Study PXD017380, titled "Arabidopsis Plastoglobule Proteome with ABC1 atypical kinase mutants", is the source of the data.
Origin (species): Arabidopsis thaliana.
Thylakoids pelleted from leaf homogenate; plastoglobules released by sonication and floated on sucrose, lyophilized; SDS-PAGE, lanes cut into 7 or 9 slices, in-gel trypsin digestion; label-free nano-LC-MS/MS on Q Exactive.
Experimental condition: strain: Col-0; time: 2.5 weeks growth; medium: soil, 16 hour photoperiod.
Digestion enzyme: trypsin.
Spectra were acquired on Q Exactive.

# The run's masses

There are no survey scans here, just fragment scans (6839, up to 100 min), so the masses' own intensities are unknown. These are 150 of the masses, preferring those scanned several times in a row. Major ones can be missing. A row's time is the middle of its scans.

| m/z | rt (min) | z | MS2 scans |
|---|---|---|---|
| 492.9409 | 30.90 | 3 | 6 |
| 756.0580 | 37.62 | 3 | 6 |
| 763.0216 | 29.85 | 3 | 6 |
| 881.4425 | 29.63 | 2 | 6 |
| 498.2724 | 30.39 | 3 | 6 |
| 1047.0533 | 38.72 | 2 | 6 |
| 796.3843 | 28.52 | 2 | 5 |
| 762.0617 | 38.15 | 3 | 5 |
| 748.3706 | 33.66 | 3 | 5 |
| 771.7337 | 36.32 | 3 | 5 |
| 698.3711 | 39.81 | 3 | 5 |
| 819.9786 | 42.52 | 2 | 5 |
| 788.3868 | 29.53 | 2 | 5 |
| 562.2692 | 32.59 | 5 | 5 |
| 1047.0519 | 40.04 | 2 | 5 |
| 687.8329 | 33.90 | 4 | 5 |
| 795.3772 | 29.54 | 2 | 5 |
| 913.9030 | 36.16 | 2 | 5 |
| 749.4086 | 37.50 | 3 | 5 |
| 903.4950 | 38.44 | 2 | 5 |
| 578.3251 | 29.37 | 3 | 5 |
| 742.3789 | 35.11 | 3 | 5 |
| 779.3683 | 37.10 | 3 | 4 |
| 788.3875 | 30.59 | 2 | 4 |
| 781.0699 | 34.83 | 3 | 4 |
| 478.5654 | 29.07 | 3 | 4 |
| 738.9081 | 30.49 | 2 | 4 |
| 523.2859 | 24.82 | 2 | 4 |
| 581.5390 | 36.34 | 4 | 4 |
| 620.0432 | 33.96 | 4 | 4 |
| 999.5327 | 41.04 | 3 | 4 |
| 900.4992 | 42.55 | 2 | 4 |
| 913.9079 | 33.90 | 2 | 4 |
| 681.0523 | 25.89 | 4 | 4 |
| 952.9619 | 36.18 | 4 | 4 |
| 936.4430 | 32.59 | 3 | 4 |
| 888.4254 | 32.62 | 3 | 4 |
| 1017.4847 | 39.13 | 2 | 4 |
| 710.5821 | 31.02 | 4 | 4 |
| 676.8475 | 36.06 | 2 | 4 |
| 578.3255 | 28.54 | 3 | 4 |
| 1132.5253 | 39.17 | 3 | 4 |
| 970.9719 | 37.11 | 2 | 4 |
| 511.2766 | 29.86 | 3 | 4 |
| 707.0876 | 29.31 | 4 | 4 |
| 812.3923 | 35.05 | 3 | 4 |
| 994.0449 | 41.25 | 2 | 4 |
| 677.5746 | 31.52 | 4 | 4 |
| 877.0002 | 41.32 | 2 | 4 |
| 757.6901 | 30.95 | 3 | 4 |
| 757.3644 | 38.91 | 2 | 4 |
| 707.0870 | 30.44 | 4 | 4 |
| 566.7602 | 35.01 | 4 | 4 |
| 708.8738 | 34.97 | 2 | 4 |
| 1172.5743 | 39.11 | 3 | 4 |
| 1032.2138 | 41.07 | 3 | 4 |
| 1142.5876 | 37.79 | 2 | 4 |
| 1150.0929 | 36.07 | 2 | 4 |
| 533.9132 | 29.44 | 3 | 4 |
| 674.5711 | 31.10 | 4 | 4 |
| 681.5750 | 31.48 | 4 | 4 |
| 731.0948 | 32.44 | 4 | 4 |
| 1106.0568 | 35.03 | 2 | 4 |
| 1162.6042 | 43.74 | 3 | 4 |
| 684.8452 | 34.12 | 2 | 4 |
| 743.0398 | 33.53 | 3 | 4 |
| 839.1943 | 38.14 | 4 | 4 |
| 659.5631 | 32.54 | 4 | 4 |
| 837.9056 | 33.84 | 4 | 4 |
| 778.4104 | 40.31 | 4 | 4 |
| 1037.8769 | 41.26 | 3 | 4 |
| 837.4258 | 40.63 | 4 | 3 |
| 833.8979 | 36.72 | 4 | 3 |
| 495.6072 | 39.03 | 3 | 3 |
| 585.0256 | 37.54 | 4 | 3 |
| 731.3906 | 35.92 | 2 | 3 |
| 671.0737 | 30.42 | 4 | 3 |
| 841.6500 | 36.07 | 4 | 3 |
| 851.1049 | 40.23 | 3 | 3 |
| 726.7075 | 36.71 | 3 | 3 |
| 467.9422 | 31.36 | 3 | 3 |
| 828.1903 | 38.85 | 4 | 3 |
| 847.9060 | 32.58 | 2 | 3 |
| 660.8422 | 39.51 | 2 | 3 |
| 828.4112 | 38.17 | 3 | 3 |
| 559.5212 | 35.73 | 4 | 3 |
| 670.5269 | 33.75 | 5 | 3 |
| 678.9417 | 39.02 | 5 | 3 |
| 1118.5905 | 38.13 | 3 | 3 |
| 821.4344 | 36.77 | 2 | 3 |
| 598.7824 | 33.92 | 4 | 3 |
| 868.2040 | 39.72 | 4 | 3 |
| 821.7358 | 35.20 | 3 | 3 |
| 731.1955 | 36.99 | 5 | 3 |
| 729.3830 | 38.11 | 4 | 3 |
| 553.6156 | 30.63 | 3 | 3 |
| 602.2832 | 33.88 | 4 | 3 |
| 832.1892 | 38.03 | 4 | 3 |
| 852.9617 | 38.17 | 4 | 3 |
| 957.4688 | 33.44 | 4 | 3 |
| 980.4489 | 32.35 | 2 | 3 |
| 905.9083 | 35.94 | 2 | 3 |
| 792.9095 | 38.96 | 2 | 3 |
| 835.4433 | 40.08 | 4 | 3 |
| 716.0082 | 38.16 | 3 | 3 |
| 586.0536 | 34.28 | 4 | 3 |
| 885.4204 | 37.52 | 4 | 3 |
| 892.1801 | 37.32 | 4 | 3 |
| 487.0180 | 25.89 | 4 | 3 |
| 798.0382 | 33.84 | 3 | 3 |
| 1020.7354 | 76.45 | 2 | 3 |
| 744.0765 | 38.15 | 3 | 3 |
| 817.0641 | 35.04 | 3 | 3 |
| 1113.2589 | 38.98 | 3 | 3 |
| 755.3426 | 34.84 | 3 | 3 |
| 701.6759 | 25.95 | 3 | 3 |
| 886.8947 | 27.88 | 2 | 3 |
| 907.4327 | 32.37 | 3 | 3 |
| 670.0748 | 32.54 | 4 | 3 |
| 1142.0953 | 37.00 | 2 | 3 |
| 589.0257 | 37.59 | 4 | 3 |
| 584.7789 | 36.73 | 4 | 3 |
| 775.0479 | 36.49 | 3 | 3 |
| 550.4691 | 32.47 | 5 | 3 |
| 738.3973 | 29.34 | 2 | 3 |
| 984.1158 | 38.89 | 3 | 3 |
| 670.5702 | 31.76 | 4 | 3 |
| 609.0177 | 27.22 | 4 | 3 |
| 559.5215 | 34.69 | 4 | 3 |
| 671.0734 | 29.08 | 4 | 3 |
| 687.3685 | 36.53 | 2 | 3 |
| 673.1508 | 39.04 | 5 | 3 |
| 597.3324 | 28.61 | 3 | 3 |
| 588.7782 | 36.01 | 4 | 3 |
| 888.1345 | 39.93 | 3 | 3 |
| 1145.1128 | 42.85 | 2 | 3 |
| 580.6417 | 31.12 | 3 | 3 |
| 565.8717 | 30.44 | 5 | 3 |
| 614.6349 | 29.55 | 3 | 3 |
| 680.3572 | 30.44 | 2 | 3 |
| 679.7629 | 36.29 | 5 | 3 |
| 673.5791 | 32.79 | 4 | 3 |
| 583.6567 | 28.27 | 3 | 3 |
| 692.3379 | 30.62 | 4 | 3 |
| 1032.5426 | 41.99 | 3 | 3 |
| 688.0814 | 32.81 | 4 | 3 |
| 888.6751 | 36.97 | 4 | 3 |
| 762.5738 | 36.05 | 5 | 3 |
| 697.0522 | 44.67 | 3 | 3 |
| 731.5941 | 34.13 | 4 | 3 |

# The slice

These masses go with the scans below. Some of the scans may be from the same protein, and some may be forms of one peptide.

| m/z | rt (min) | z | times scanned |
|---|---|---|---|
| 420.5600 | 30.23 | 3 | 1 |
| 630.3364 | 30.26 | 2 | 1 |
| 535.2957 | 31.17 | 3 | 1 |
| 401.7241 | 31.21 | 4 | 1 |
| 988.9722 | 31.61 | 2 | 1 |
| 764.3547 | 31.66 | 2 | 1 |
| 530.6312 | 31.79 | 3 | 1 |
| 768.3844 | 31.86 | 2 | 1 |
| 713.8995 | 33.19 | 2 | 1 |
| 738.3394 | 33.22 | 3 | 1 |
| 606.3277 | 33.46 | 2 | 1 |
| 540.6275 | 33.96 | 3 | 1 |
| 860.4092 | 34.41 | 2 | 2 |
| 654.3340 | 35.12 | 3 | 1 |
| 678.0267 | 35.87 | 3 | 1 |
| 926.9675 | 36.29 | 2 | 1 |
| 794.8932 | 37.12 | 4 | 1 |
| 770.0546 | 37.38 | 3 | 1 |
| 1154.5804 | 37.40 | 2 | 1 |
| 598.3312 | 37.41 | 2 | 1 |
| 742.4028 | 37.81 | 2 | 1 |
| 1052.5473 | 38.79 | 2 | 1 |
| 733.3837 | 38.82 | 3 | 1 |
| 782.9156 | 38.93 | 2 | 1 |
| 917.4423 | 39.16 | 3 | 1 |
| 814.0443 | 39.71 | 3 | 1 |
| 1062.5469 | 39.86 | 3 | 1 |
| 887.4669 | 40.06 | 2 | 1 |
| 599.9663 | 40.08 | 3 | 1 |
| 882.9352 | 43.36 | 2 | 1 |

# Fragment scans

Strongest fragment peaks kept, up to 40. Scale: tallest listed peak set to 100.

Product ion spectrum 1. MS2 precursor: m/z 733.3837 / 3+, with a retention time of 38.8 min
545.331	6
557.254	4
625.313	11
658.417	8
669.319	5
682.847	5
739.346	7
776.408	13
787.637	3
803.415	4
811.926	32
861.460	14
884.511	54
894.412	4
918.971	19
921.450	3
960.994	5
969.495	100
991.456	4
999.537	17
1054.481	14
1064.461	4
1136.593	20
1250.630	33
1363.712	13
What each peak is:
y5 545.331
y6 658.417
y8 884.511
y9 999.537
y10 1136.593
y11 1250.630
y12 1363.712
y14++ 776.408
y15++ 811.926
y16++ 861.460
y17++ 918.971
y18++ 969.495
y15-NH3++ 803.415
y18-NH3++ 960.994
Ranking:
1. FITDVASTINHDPEIGDLLK	almost certain, 99%
From: Alpha-glucan phosphorylase 1 (PHS1, Q9LIB2)

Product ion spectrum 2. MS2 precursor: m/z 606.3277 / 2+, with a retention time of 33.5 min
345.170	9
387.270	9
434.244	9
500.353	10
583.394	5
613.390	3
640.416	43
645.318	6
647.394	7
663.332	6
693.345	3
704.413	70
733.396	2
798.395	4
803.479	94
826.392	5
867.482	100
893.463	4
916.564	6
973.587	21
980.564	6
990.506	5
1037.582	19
What each peak is:
y3 387.270
y4 500.353
y5 647.394
y6 704.413
y7 867.482
y7++ 434.244
y8 980.564
y9 1037.582
b4 345.170
y5-CH4SO 583.394
y6-CH4SO 640.416
y7-CH4SO 803.479
y8-CH4SO 916.564
y9-CH4SO 973.587
Ranking:
1. SSGLYGM(+15.99)LIVR	almost certain, 99%
From: L-ascorbate oxidase (AAO, Q8LPL3)

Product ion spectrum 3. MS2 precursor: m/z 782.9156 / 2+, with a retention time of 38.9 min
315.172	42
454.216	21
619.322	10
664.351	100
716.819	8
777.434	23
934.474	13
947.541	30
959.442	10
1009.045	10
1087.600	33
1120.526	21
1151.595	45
What each peak is:
y3 454.216
y5 664.351
y6 777.434
y8 947.541
y10 1151.595
b3 315.172
y10-CH4SO 1087.600
Ranking:
1. SNLVGM(+15.99)GIIPLC(+57.02)FK	highly likely, 90%
From: Aconitate hydratase 3, mitochondrial (ACO3, Q9SIB9) (or a close relative)

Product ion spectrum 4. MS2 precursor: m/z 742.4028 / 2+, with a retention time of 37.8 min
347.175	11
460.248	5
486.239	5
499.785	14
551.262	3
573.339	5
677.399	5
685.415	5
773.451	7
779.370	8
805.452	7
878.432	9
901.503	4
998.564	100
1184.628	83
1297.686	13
What each peak is:
y4 460.248
y5 573.339
y7 773.451
y8 901.503
y9 998.564
y9++ 499.785
y11 1184.628
y12 1297.686
b4 486.239
Ranking:
1. WIGEPQSLLIN(+0.98)GR	highly likely, 95%
From: L-ascorbate oxidase (AAO, Q8LPL3)

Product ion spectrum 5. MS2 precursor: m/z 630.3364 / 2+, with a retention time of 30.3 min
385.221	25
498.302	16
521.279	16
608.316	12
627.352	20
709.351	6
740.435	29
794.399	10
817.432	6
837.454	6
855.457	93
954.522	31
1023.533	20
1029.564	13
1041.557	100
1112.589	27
What each peak is:
y3 385.221
y4 498.302
y5 627.352
y6 740.435
y7 855.457
y8 954.522
y9 1041.557
y9++ 521.279
y10 1112.589
y7-H2O 837.454
y9-H2O 1023.533
Ranking:
1. FASVDLELHTK	almost certain, 99%
From: Organellar oligopeptidase A, chloroplastic/mitochondrial (OOP, Q94AM1)

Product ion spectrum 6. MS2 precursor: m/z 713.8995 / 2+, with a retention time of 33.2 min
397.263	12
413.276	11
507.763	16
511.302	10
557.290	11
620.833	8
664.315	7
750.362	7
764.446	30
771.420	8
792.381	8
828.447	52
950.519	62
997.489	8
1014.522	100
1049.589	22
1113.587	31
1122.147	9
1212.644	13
What each peak is:
y3 397.263
y4 511.302
y6 771.420
y7 828.447
y8 1014.522
y8++ 507.763
y9 1113.587
y9++ 557.290
y10 1212.644
b4 413.276
y7-CH4SO 764.446
y8-CH4SO 950.519
y8-NH3 997.489
y9-CH4SO 1049.589
Ranking:
1. LTVVWGM(+15.99)INHLK	almost certain, 99%
From: Organellar oligopeptidase A, chloroplastic/mitochondrial (OOP, Q94AM1)

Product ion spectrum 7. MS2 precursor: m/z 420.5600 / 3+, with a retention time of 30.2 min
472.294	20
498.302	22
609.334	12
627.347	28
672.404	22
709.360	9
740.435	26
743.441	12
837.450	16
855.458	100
The same neutral mass as scan 5, in a different charge state and at about the same time. Recurring here: scan 5's y4, y5, y6 and y7.
What each peak is:
y4 498.302
y5 627.347
y6 740.435
y7 855.458
y5-H2O 609.334
y7-H2O 837.450
Ranking:
1. FASVDLELHTK	highly likely, 90%
From: Organellar oligopeptidase A, chloroplastic/mitochondrial (OOP, Q94AM1)

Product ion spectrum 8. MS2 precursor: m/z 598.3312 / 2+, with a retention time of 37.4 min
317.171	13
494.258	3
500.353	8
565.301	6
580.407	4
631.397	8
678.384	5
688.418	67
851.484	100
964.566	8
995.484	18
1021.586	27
Against scan 2, this peptide measures about 15.99 Da lighter. Recurring here: that scan's y4. Moved by the same mass: scan 2's y5 to 631.397, y6 to 688.418, y7 to 851.484, y8 to 964.566, y9 to 1021.586.
What each peak is:
y4 500.353
y5 631.397
y6 688.418
y7 851.484
y8 964.566
y9 1021.586
Ranking:
1. SSGLYGMLIVR	almost certain, 99%
From: L-ascorbate oxidase (AAO, Q8LPL3)

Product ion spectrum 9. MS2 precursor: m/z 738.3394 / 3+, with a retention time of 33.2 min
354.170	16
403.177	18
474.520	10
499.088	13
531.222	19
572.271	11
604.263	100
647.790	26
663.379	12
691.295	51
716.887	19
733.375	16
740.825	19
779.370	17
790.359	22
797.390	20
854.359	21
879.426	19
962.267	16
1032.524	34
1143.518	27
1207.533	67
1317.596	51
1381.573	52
What each peak is:
y5 691.295
y6 854.359
y9 1207.533
y9++ 604.263
y10++ 647.790
y11 1381.573
y12++ 740.825
y13++ 797.390
y6-CH4SO 790.359
y9-CH4SO++ 572.271
y11-CH4SO 1317.596
b5-H2O 531.222
Ranking:
1. EFSGQALVSSPQQYMEM(+15.99)HK	more likely than not, 80%
2. EFSGQALVSSPQQYM(+15.99)EMHK	less likely, 10%
These differ only in where the modification sits.
From: Acetyl-coenzyme A synthetase, chloroplastic/glyoxysomal (ACS, B9DGD6)

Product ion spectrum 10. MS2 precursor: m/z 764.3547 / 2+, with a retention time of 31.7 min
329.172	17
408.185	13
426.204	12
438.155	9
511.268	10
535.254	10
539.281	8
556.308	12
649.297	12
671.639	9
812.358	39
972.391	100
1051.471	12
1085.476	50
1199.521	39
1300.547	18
What each peak is:
y4 535.254
y5 649.297
y6 812.358
y7 972.391
y8 1085.476
y9 1199.521
b6 556.308
b6-NH3 539.281
Ranking:
1. GGITNIC(+57.02)YNC(+57.02)LDK	almost certain, 99%
From: Acetyl-coenzyme A synthetase, chloroplastic/glyoxysomal (ACS, B9DGD6)

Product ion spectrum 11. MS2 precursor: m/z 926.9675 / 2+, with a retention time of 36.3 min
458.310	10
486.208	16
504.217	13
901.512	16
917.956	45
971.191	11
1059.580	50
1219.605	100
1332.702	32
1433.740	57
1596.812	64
What each peak is:
y4 458.310
y8 901.512
y10 1059.580
y11 1219.605
y12 1332.702
y13 1433.740
y14 1596.812
b4-NH3 504.217
precursor-H2O++ 917.956
Ranking:
1. QQYTLC(+57.02)SASLQDIVAR	highly likely, 90%
From: Alpha-glucan phosphorylase 1 (PHS1, Q9LIB2)

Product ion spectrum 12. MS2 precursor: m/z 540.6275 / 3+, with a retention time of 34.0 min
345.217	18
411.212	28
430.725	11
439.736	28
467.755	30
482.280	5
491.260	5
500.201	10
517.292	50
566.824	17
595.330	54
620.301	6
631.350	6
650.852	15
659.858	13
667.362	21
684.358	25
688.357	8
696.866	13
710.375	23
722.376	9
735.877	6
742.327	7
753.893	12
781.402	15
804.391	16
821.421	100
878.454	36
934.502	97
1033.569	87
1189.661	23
What each peak is:
y4 482.280
y5 684.358
y6 821.421
y6++ 411.212
y7 934.502
y7++ 467.755
y8 1033.569
y8++ 517.292
y9++ 566.824
y10 1189.661
y10++ 595.330
y11++ 659.858
y12++ 710.375
y13++ 753.893
y6-NH3 804.391
y11-H2O++ 650.852
Ranking:
1. LSTEGVVIHW(+15.99)HGIR	highly likely, 85%
From: L-ascorbate oxidase (AAO, Q8LPL3)

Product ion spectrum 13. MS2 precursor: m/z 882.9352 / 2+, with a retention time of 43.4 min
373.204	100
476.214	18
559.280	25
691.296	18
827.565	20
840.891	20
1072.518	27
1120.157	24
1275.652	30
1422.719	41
What each peak is:
y3 373.204
y4 559.280
y10 1275.652
y11 1422.719
internal DVFN 476.214
Ranking:
1. QDVFNDFVQLWPEK	highly likely, 90%
From: Alpha-glucan phosphorylase 1 (PHS1, Q9LIB2)

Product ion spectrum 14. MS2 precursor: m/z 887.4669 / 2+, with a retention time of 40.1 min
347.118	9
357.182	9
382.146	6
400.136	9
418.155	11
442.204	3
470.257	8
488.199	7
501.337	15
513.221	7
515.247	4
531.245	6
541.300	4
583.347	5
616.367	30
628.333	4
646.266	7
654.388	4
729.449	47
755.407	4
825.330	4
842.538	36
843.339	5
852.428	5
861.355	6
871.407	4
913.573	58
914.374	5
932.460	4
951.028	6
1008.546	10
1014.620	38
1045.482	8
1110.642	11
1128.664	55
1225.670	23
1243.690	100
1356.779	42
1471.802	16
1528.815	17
What each peak is:
y4 501.337
y5 616.367
y6 729.449
y7 842.538
y8 913.573
y9 1014.620
y10 1128.664
y11 1243.690
y12 1356.779
y13 1471.802
y14 1528.815
b5 418.155
b6 531.245
b7 646.266
b9 861.355
b11 1045.482
y10-H2O 1110.642
y11-H2O 1225.670
b6-H2O 513.221
b9-H2O 843.339
b10-H2O 914.374
internal SSGD 347.118
Ranking:
1. ASSGDLDNTAIIDQILK	almost certain, 99%
From: Organellar oligopeptidase A, chloroplastic/mitochondrial (OOP, Q94AM1) (or a close relative)

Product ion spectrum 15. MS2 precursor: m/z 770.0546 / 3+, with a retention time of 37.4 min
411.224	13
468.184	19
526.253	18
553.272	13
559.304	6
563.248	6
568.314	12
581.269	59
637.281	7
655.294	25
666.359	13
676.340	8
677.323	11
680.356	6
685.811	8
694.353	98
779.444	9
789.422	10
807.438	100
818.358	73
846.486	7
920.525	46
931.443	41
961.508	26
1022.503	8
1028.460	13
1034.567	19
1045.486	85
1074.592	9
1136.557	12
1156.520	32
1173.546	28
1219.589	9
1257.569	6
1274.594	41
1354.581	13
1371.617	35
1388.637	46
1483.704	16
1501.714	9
What each peak is:
y3 411.224
y4 526.253
y5 655.294
y6 818.358
y7 931.443
y8 1045.486
y9 1173.546
y10 1274.594
y11 1388.637
y12 1501.714
b4 468.184
b5 581.269
b6 694.353
b7 807.438
b8 920.525
b9 1034.567
b10++ 568.314
y5-H2O 637.281
y8-NH3 1028.460
y9-NH3 1156.520
y10-NH3 1257.569
y11-NH3 1371.617
y11-H2O++ 685.811
y12-H2O 1483.704
b6-H2O 676.340
b6-NH3 677.323
b7-H2O 789.422
b10-H2O++ 559.304
b12-H2O++ 680.356
a5 553.272
a6 666.359
a7 779.444
Ranking:
1. SHDQLILLNTQNLYEDYTK	almost certain, 99%
From: L-ascorbate oxidase (AAO, Q8LPL3)

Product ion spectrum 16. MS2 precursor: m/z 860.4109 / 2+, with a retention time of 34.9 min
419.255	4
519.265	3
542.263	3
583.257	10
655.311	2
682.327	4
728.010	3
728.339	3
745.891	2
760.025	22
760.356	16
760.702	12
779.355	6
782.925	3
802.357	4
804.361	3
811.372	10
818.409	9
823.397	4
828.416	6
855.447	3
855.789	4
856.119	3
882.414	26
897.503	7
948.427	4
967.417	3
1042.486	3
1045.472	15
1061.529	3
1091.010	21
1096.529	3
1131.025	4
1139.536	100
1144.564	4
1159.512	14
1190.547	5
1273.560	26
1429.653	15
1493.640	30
What each peak is:
y5 583.257
y6 682.327
y7 811.372
y8 882.414
y9 1045.472
y10 1159.512
y11 1273.560
y13 1493.640
y8-CH4SO 818.409
y13-CH4SO 1429.653
precursor-CH4SO++ 828.416
Ranking:
1. LLGYNNYAEVSM(+15.99)AMK	about even, 50%
2. LLGYNNYAEVSMAM(+15.99)K	about even, 45%
These differ only in where the modification sits.
From: Organellar oligopeptidase A, chloroplastic/mitochondrial (OOP, Q94AM1)

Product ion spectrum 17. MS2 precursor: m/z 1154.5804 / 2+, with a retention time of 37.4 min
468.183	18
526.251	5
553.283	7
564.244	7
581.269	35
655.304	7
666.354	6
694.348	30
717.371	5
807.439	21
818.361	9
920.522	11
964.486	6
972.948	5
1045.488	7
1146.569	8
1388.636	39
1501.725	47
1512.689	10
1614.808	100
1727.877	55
The same neutral mass as scan 15, in a different charge state and at about the same time. Recurring here: that scan's b7, b8, y4, y5, y6, y8, y11 and y12.
What each peak is:
y4 526.251
y5 655.304
y6 818.361
y8 1045.488
y11 1388.636
y12 1501.725
y13 1614.808
y14 1727.877
b4 468.183
b5 581.269
b6 694.348
b7 807.439
b8 920.522
b5-NH3 564.244
a6 666.354
Ranking:
1. SHDQLILLNTQNLYEDYTK	almost certain, 99%
From: L-ascorbate oxidase (AAO, Q8LPL3)

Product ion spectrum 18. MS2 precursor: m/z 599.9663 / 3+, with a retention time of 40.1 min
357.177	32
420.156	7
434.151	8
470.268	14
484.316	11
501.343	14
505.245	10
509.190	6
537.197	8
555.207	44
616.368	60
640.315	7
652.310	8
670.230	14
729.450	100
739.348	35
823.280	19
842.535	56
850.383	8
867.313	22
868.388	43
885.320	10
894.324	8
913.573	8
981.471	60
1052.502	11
What each peak is:
y4 501.343
y5 616.368
y6 729.450
y7 842.535
y8 913.573
b6 555.207
b7 670.230
b9 885.320
y4-NH3 484.316
b6-H2O 537.197
b9-H2O 867.313
internal IDQ 357.177
Ranking:
1. ASSGDLDNTAIIDQILK + an aluminium ion in place of three protons (+23.958 Da) (site open)	about even, 40%
From: Organellar oligopeptidase A, chloroplastic/mitochondrial (OOP, Q94AM1) (or a close relative), if the peptide is right

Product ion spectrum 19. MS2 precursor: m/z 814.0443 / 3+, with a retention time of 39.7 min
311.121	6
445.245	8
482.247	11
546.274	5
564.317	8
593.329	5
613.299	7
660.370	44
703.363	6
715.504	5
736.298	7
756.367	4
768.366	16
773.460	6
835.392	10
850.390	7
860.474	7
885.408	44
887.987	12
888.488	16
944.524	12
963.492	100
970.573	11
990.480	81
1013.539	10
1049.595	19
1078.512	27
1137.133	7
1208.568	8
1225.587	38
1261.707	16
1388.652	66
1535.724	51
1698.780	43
What each peak is:
y6 703.363
y8 963.492
y8++ 482.247
y9 1078.512
y10 1225.587
y10++ 613.299
y11 1388.652
y12 1535.724
y12++ 768.366
y13 1698.780
y14++ 885.408
y16++ 990.480
y10-NH3 1208.568
internal PIAY 445.245
Ranking:
1. DSSGNPIAYFYFDPYSRPSEK	highly likely, 90%
From: Organellar oligopeptidase A, chloroplastic/mitochondrial (OOP, Q94AM1)

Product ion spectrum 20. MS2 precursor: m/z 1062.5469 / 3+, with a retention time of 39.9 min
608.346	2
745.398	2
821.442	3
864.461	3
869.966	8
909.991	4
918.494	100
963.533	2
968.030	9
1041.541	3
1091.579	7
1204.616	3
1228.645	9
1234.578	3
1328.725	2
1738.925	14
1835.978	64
What each peak is:
y7 864.461
y8 963.533
y9 1091.579
y10 1228.645
y15++ 821.442
y16 1738.925
y16++ 869.966
y17 1835.978
y17++ 918.494
y18++ 968.030
Ranking:
1. WGSTAFQNM(+15.99)LVVPPGSGIVHQVNLEYLGR	highly likely, 90%
From: Aconitate hydratase 3, mitochondrial (ACO3, Q9SIB9) (or a close relative)

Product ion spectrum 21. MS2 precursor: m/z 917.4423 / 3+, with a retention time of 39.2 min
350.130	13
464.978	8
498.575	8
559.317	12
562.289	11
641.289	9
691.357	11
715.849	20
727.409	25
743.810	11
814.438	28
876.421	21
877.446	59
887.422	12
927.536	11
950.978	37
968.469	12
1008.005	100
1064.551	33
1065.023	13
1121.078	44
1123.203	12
What each peak is:
y5 559.317
y7 727.409
y8 814.438
y9 927.536
y13++ 691.357
y17++ 877.446
y18++ 950.978
y19++ 1008.005
y20++ 1064.551
y21++ 1121.078
b3 350.130
Ranking:
1. DAYC(+57.02)LLNFGDSITTDHISPAGNIQK	highly likely, 90%
From: Aconitate hydratase 3, mitochondrial (ACO3, Q9SIB9)

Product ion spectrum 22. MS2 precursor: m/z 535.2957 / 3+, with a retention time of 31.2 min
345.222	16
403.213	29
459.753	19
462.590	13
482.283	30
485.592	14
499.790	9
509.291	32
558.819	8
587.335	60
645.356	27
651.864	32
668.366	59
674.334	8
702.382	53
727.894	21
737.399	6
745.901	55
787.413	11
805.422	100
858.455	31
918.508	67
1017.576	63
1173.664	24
Compared with scan 12, this peptide measures about 16.00 Da lighter. Recurring here: that scan's y4. Moved by the same mass, divided by the ion's charge: that scan's y5 to 668.366, y6 to 805.422, y6++ to 403.213, y7 to 918.508, y7++ to 459.753.
What each peak is:
y3 345.222
y4 482.283
y5 668.366
y6 805.422
y6++ 403.213
y7 918.508
y7++ 459.753
y8 1017.576
y8++ 509.291
y9++ 558.819
y10 1173.664
y10++ 587.335
y11++ 651.864
y12++ 702.382
y13++ 745.901
Ranking:
1. LSTEGVVIHWHGIR	almost certain, 99%
From: L-ascorbate oxidase (AAO, Q8LPL3)

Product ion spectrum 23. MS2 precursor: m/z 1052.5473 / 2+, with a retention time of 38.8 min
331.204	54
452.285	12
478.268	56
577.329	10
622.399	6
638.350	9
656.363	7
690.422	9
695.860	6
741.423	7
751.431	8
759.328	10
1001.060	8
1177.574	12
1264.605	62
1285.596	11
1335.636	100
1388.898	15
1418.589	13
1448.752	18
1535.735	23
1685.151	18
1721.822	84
What each peak is:
y3 331.204
y4 478.268
y5 577.329
y6 690.422
y10 1177.574
y11 1264.605
y12 1335.636
y13 1448.752
y14 1535.735
y16 1721.822
b7 656.363
b7-H2O 638.350
b8-H2O 751.431
Ranking:
1. AVVLGESLASEENDLVFPSK	almost certain, 99%
From: Acetyl-coenzyme A synthetase, chloroplastic/glyoxysomal (ACS, B9DGD6)

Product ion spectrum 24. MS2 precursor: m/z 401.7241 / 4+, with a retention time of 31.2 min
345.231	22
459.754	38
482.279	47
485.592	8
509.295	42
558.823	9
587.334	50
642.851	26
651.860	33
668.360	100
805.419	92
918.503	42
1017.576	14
Same neutral mass as scan 22, at another charge and at about the same time. Recurring here: scan 22's y6, y7, y7++, y8, y8++, y9++, y10++ and y11++.
What each peak is:
y4 482.279
y5 668.360
y6 805.419
y7 918.503
y7++ 459.754
y8 1017.576
y8++ 509.295
y9++ 558.823
y10++ 587.334
y11++ 651.860
y11-H2O++ 642.851
Ranking:
1. LSTEGVVIHWHGIR	almost certain, 99%
From: L-ascorbate oxidase (AAO, Q8LPL3)

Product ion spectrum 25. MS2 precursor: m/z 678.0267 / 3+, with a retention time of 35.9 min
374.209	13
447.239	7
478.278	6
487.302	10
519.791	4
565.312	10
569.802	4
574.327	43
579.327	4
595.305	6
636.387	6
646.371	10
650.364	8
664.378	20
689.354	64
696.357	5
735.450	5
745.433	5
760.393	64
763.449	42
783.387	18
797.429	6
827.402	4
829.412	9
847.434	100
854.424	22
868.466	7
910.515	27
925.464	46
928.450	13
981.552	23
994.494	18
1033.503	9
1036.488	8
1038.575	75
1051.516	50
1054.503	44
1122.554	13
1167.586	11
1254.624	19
What each peak is:
y4 487.302
y5 574.327
y6 689.354
y7 760.393
y8 847.434
y9 994.494
y10 1051.516
y11 1122.554
b5 478.278
b6 565.312
b7 664.378
b8 763.449
b9 910.515
b10 981.552
b11 1038.575
b11++ 519.791
y8-H2O 829.412
y10-H2O 1033.503
b7-H2O 646.371
b8-H2O 745.433
a7 636.387
a8 735.450
Ranking:
1. IGAVHSVVFAGFSADSLAQR	almost certain, 99%
From: Acetyl-coenzyme A synthetase, chloroplastic/glyoxysomal (ACS, B9DGD6)

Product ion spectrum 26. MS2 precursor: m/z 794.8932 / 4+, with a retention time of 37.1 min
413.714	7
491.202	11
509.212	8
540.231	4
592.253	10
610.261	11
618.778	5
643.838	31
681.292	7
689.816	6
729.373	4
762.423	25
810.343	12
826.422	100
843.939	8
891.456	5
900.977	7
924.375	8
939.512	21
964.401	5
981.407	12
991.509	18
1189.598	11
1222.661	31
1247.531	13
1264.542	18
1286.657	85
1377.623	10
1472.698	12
What each peak is:
y6 729.373
y7 826.422
y7++ 413.714
y8 939.512
y10 1189.598
y11 1286.657
y11++ 643.838
y13 1472.698
y15++ 843.939
b5 509.212
b6 610.261
b7 681.292
b8 810.343
b9 924.375
b10 981.407
b10++ 491.202
b12 1264.542
b13 1377.623
y7-CH4SO 762.423
y11-CH4SO 1222.661
y16-H2O++ 891.456
b6-H2O 592.253
b12-NH3 1247.531
Ranking:
1. GHENATAENGPWIITLDAPSYLPVM(+15.99)QHAK	almost certain, 99%
From: Organellar oligopeptidase A, chloroplastic/mitochondrial (OOP, Q94AM1)

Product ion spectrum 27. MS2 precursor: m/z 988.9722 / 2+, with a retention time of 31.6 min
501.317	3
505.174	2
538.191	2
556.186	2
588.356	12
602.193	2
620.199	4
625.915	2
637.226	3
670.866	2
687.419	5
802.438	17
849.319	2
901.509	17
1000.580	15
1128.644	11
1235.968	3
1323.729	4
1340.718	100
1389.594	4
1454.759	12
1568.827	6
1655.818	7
What each peak is:
y4 501.317
y5 588.356
y6 687.419
y7 802.438
y8 901.509
y9 1000.580
y10 1128.644
y12 1340.718
y12++ 670.866
y13 1454.759
y14 1568.827
y15 1655.818
b6 637.226
b8 849.319
b13 1389.594
b5-H2O 505.174
b6-NH3 620.199
Ranking:
1. SSM(+15.99)SNNPDQVVDVSQVVR	almost certain, 99%
From: Protein kinase domain-containing protein (At3g24190, A0A384KHA5)

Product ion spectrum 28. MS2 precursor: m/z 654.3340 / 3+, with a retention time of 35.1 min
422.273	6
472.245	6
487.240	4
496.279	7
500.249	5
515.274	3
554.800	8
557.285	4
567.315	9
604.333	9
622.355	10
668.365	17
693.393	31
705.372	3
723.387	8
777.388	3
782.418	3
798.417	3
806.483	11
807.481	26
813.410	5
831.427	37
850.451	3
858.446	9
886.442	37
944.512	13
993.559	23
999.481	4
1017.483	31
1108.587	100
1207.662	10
What each peak is:
y4 496.279
y5 567.315
y6 668.365
y7 831.427
y8 944.512
b8 723.387
b9 886.442
b10 1017.483
y7-H2O 813.410
b8-H2O 705.372
b10-H2O 999.481
a9 858.446
Ranking:
1. GVLHTTGGYMIYTATTFK	highly likely, 90%
From: Acetyl-coenzyme A synthetase, chloroplastic/glyoxysomal (ACS, B9DGD6)
Looks chimeric with: VVDWLAAEFKK (2+), giving b4 500.249, y5 622.355, y6 693.393, y7 806.483

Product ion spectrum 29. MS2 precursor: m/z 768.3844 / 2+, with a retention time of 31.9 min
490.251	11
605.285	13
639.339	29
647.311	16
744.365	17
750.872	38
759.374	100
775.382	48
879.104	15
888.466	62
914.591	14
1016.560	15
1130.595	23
What each peak is:
y6 775.382
y7 888.466
y8 1016.560
y9 1130.595
y10++ 639.339
precursor-H2O++ 759.374
Ranking:
1. EEFNKIEQELEK	highly likely, 90%
From: Organellar oligopeptidase A, chloroplastic/mitochondrial (OOP, Q94AM1) (or a close relative)

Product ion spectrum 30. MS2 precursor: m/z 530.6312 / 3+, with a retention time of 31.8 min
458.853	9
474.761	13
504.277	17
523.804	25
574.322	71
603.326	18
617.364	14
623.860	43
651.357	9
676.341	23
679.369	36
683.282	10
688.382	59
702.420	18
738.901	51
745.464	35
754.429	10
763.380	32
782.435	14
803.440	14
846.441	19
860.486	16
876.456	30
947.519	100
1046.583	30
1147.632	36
What each peak is:
y4 504.277
y5 617.364
y6 745.464
y7 860.486
y8 947.519
y9 1046.583
y9++ 523.804
y10 1147.632
y10++ 574.322
y11++ 623.860
y12++ 688.382
y13++ 738.901
y12-H2O++ 679.369
Ranking:
1. LTEVTVSDKLESLR	almost certain, 99%
From: Aminopeptidase P1 (APP1, F4JQH3)

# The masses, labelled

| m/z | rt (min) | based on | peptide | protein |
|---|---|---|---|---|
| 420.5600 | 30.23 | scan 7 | FASVDLELHTK | OOP |
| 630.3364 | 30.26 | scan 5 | FASVDLELHTK | OOP |
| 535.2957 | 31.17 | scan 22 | LSTEGVVIHWHGIR | AAO |
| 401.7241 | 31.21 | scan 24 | LSTEGVVIHWHGIR | AAO |
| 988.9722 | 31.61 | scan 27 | SSM(+15.99)SNNPDQVVDVSQVVR | Protein kinase domain-containing protein (A0A384KHA5) |
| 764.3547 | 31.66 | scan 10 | GGITNIC(+57.02)YNC(+57.02)LDK | ACS |
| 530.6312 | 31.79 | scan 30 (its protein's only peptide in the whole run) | LTEVTVSDKLESLR | APP1 (rests on one peptide) |
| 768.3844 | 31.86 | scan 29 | EEFNKIEQELEK | OOP (or a close relative) |
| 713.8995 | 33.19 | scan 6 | LTVVWGM(+15.99)INHLK | OOP |
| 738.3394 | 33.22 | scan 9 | EFSGQALVSSPQQYMEM(+15.99)HK (site uncertain) | ACS |
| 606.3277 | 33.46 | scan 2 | SSGLYGM(+15.99)LIVR | AAO |
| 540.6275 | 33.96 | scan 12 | LSTEGVVIHW(+15.99)HGIR | AAO |
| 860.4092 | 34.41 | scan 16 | LLGYNNYAEVSM(+15.99)AMK (site uncertain) | OOP |
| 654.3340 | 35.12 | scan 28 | GVLHTTGGYMIYTATTFK | ACS |
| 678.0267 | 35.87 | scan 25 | IGAVHSVVFAGFSADSLAQR | ACS |
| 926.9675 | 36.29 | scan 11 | QQYTLC(+57.02)SASLQDIVAR | PHS1 |
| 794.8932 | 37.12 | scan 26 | GHENATAENGPWIITLDAPSYLPVM(+15.99)QHAK | OOP |
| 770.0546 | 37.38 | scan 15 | SHDQLILLNTQNLYEDYTK | AAO |
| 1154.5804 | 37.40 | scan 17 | SHDQLILLNTQNLYEDYTK | AAO |
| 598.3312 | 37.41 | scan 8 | SSGLYGMLIVR | AAO |
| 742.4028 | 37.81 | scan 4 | WIGEPQSLLIN(+0.98)GR | AAO |
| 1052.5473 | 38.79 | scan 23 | AVVLGESLASEENDLVFPSK | ACS |
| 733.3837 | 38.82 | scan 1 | FITDVASTINHDPEIGDLLK | PHS1 |
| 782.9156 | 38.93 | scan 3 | SNLVGM(+15.99)GIIPLC(+57.02)FK | ACO3 (or a close relative) |
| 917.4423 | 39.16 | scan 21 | DAYC(+57.02)LLNFGDSITTDHISPAGNIQK | ACO3 |
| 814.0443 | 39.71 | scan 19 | DSSGNPIAYFYFDPYSRPSEK | OOP |
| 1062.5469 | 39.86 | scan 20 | WGSTAFQNM(+15.99)LVVPPGSGIVHQVNLEYLGR | ACO3 (or a close relative) |
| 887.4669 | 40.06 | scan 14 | ASSGDLDNTAIIDQILK | OOP (or a close relative) |
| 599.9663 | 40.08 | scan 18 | ASSGDLDNTAIIDQILK, carrying an aluminium ion in place of three protons (+23.958 Da) at an undetermined site (only a guess) | OOP (or a close relative), if the peptide is right |
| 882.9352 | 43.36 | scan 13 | QDVFNDFVQLWPEK | PHS1 |

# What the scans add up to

- Scans 1, 11 and 13: 3 peptides of Alpha-glucan phosphorylase 1 (PHS1, Q9LIB2). These scans cover residues 366-381, 588-601 and 750-769 of its 962 residues.
- Scans 2, 4, 8, 12, 15, 17, 22 and 24: 4 peptides of L-ascorbate oxidase (AAO, Q8LPL3). These scans cover residues 72-85, 132-142, 180-192 and 361-379 of its 573 residues.
- Scans 3, 20 and 21: 3 peptides of Aconitate hydratase 3, mitochondrial (ACO3, Q9SIB9). These scans cover residues 255-283, 760-784 and 903-916 of its 990 residues. 2 of the peptides could also come from a close relative.
- Scans 5, 6, 7, 14, 16, 19, 26 and 29: 7 peptides of Organellar oligopeptidase A, chloroplastic/mitochondrial (OOP, Q94AM1). These scans cover residues 157-168, 244-255, 300-328, 344-360, 368-382, 496-516 and 656-666 of its 791 residues. 2 of the peptides could also come from a close relative. Scan 18 may belong here too.
- Scans 9, 10, 23, 25 and 28: 5 peptides of Acetyl-coenzyme A synthetase, chloroplastic/glyoxysomal (ACS, B9DGD6). These scans cover residues 77-115, 161-173, 245-264 and 369-386 of its 743 residues.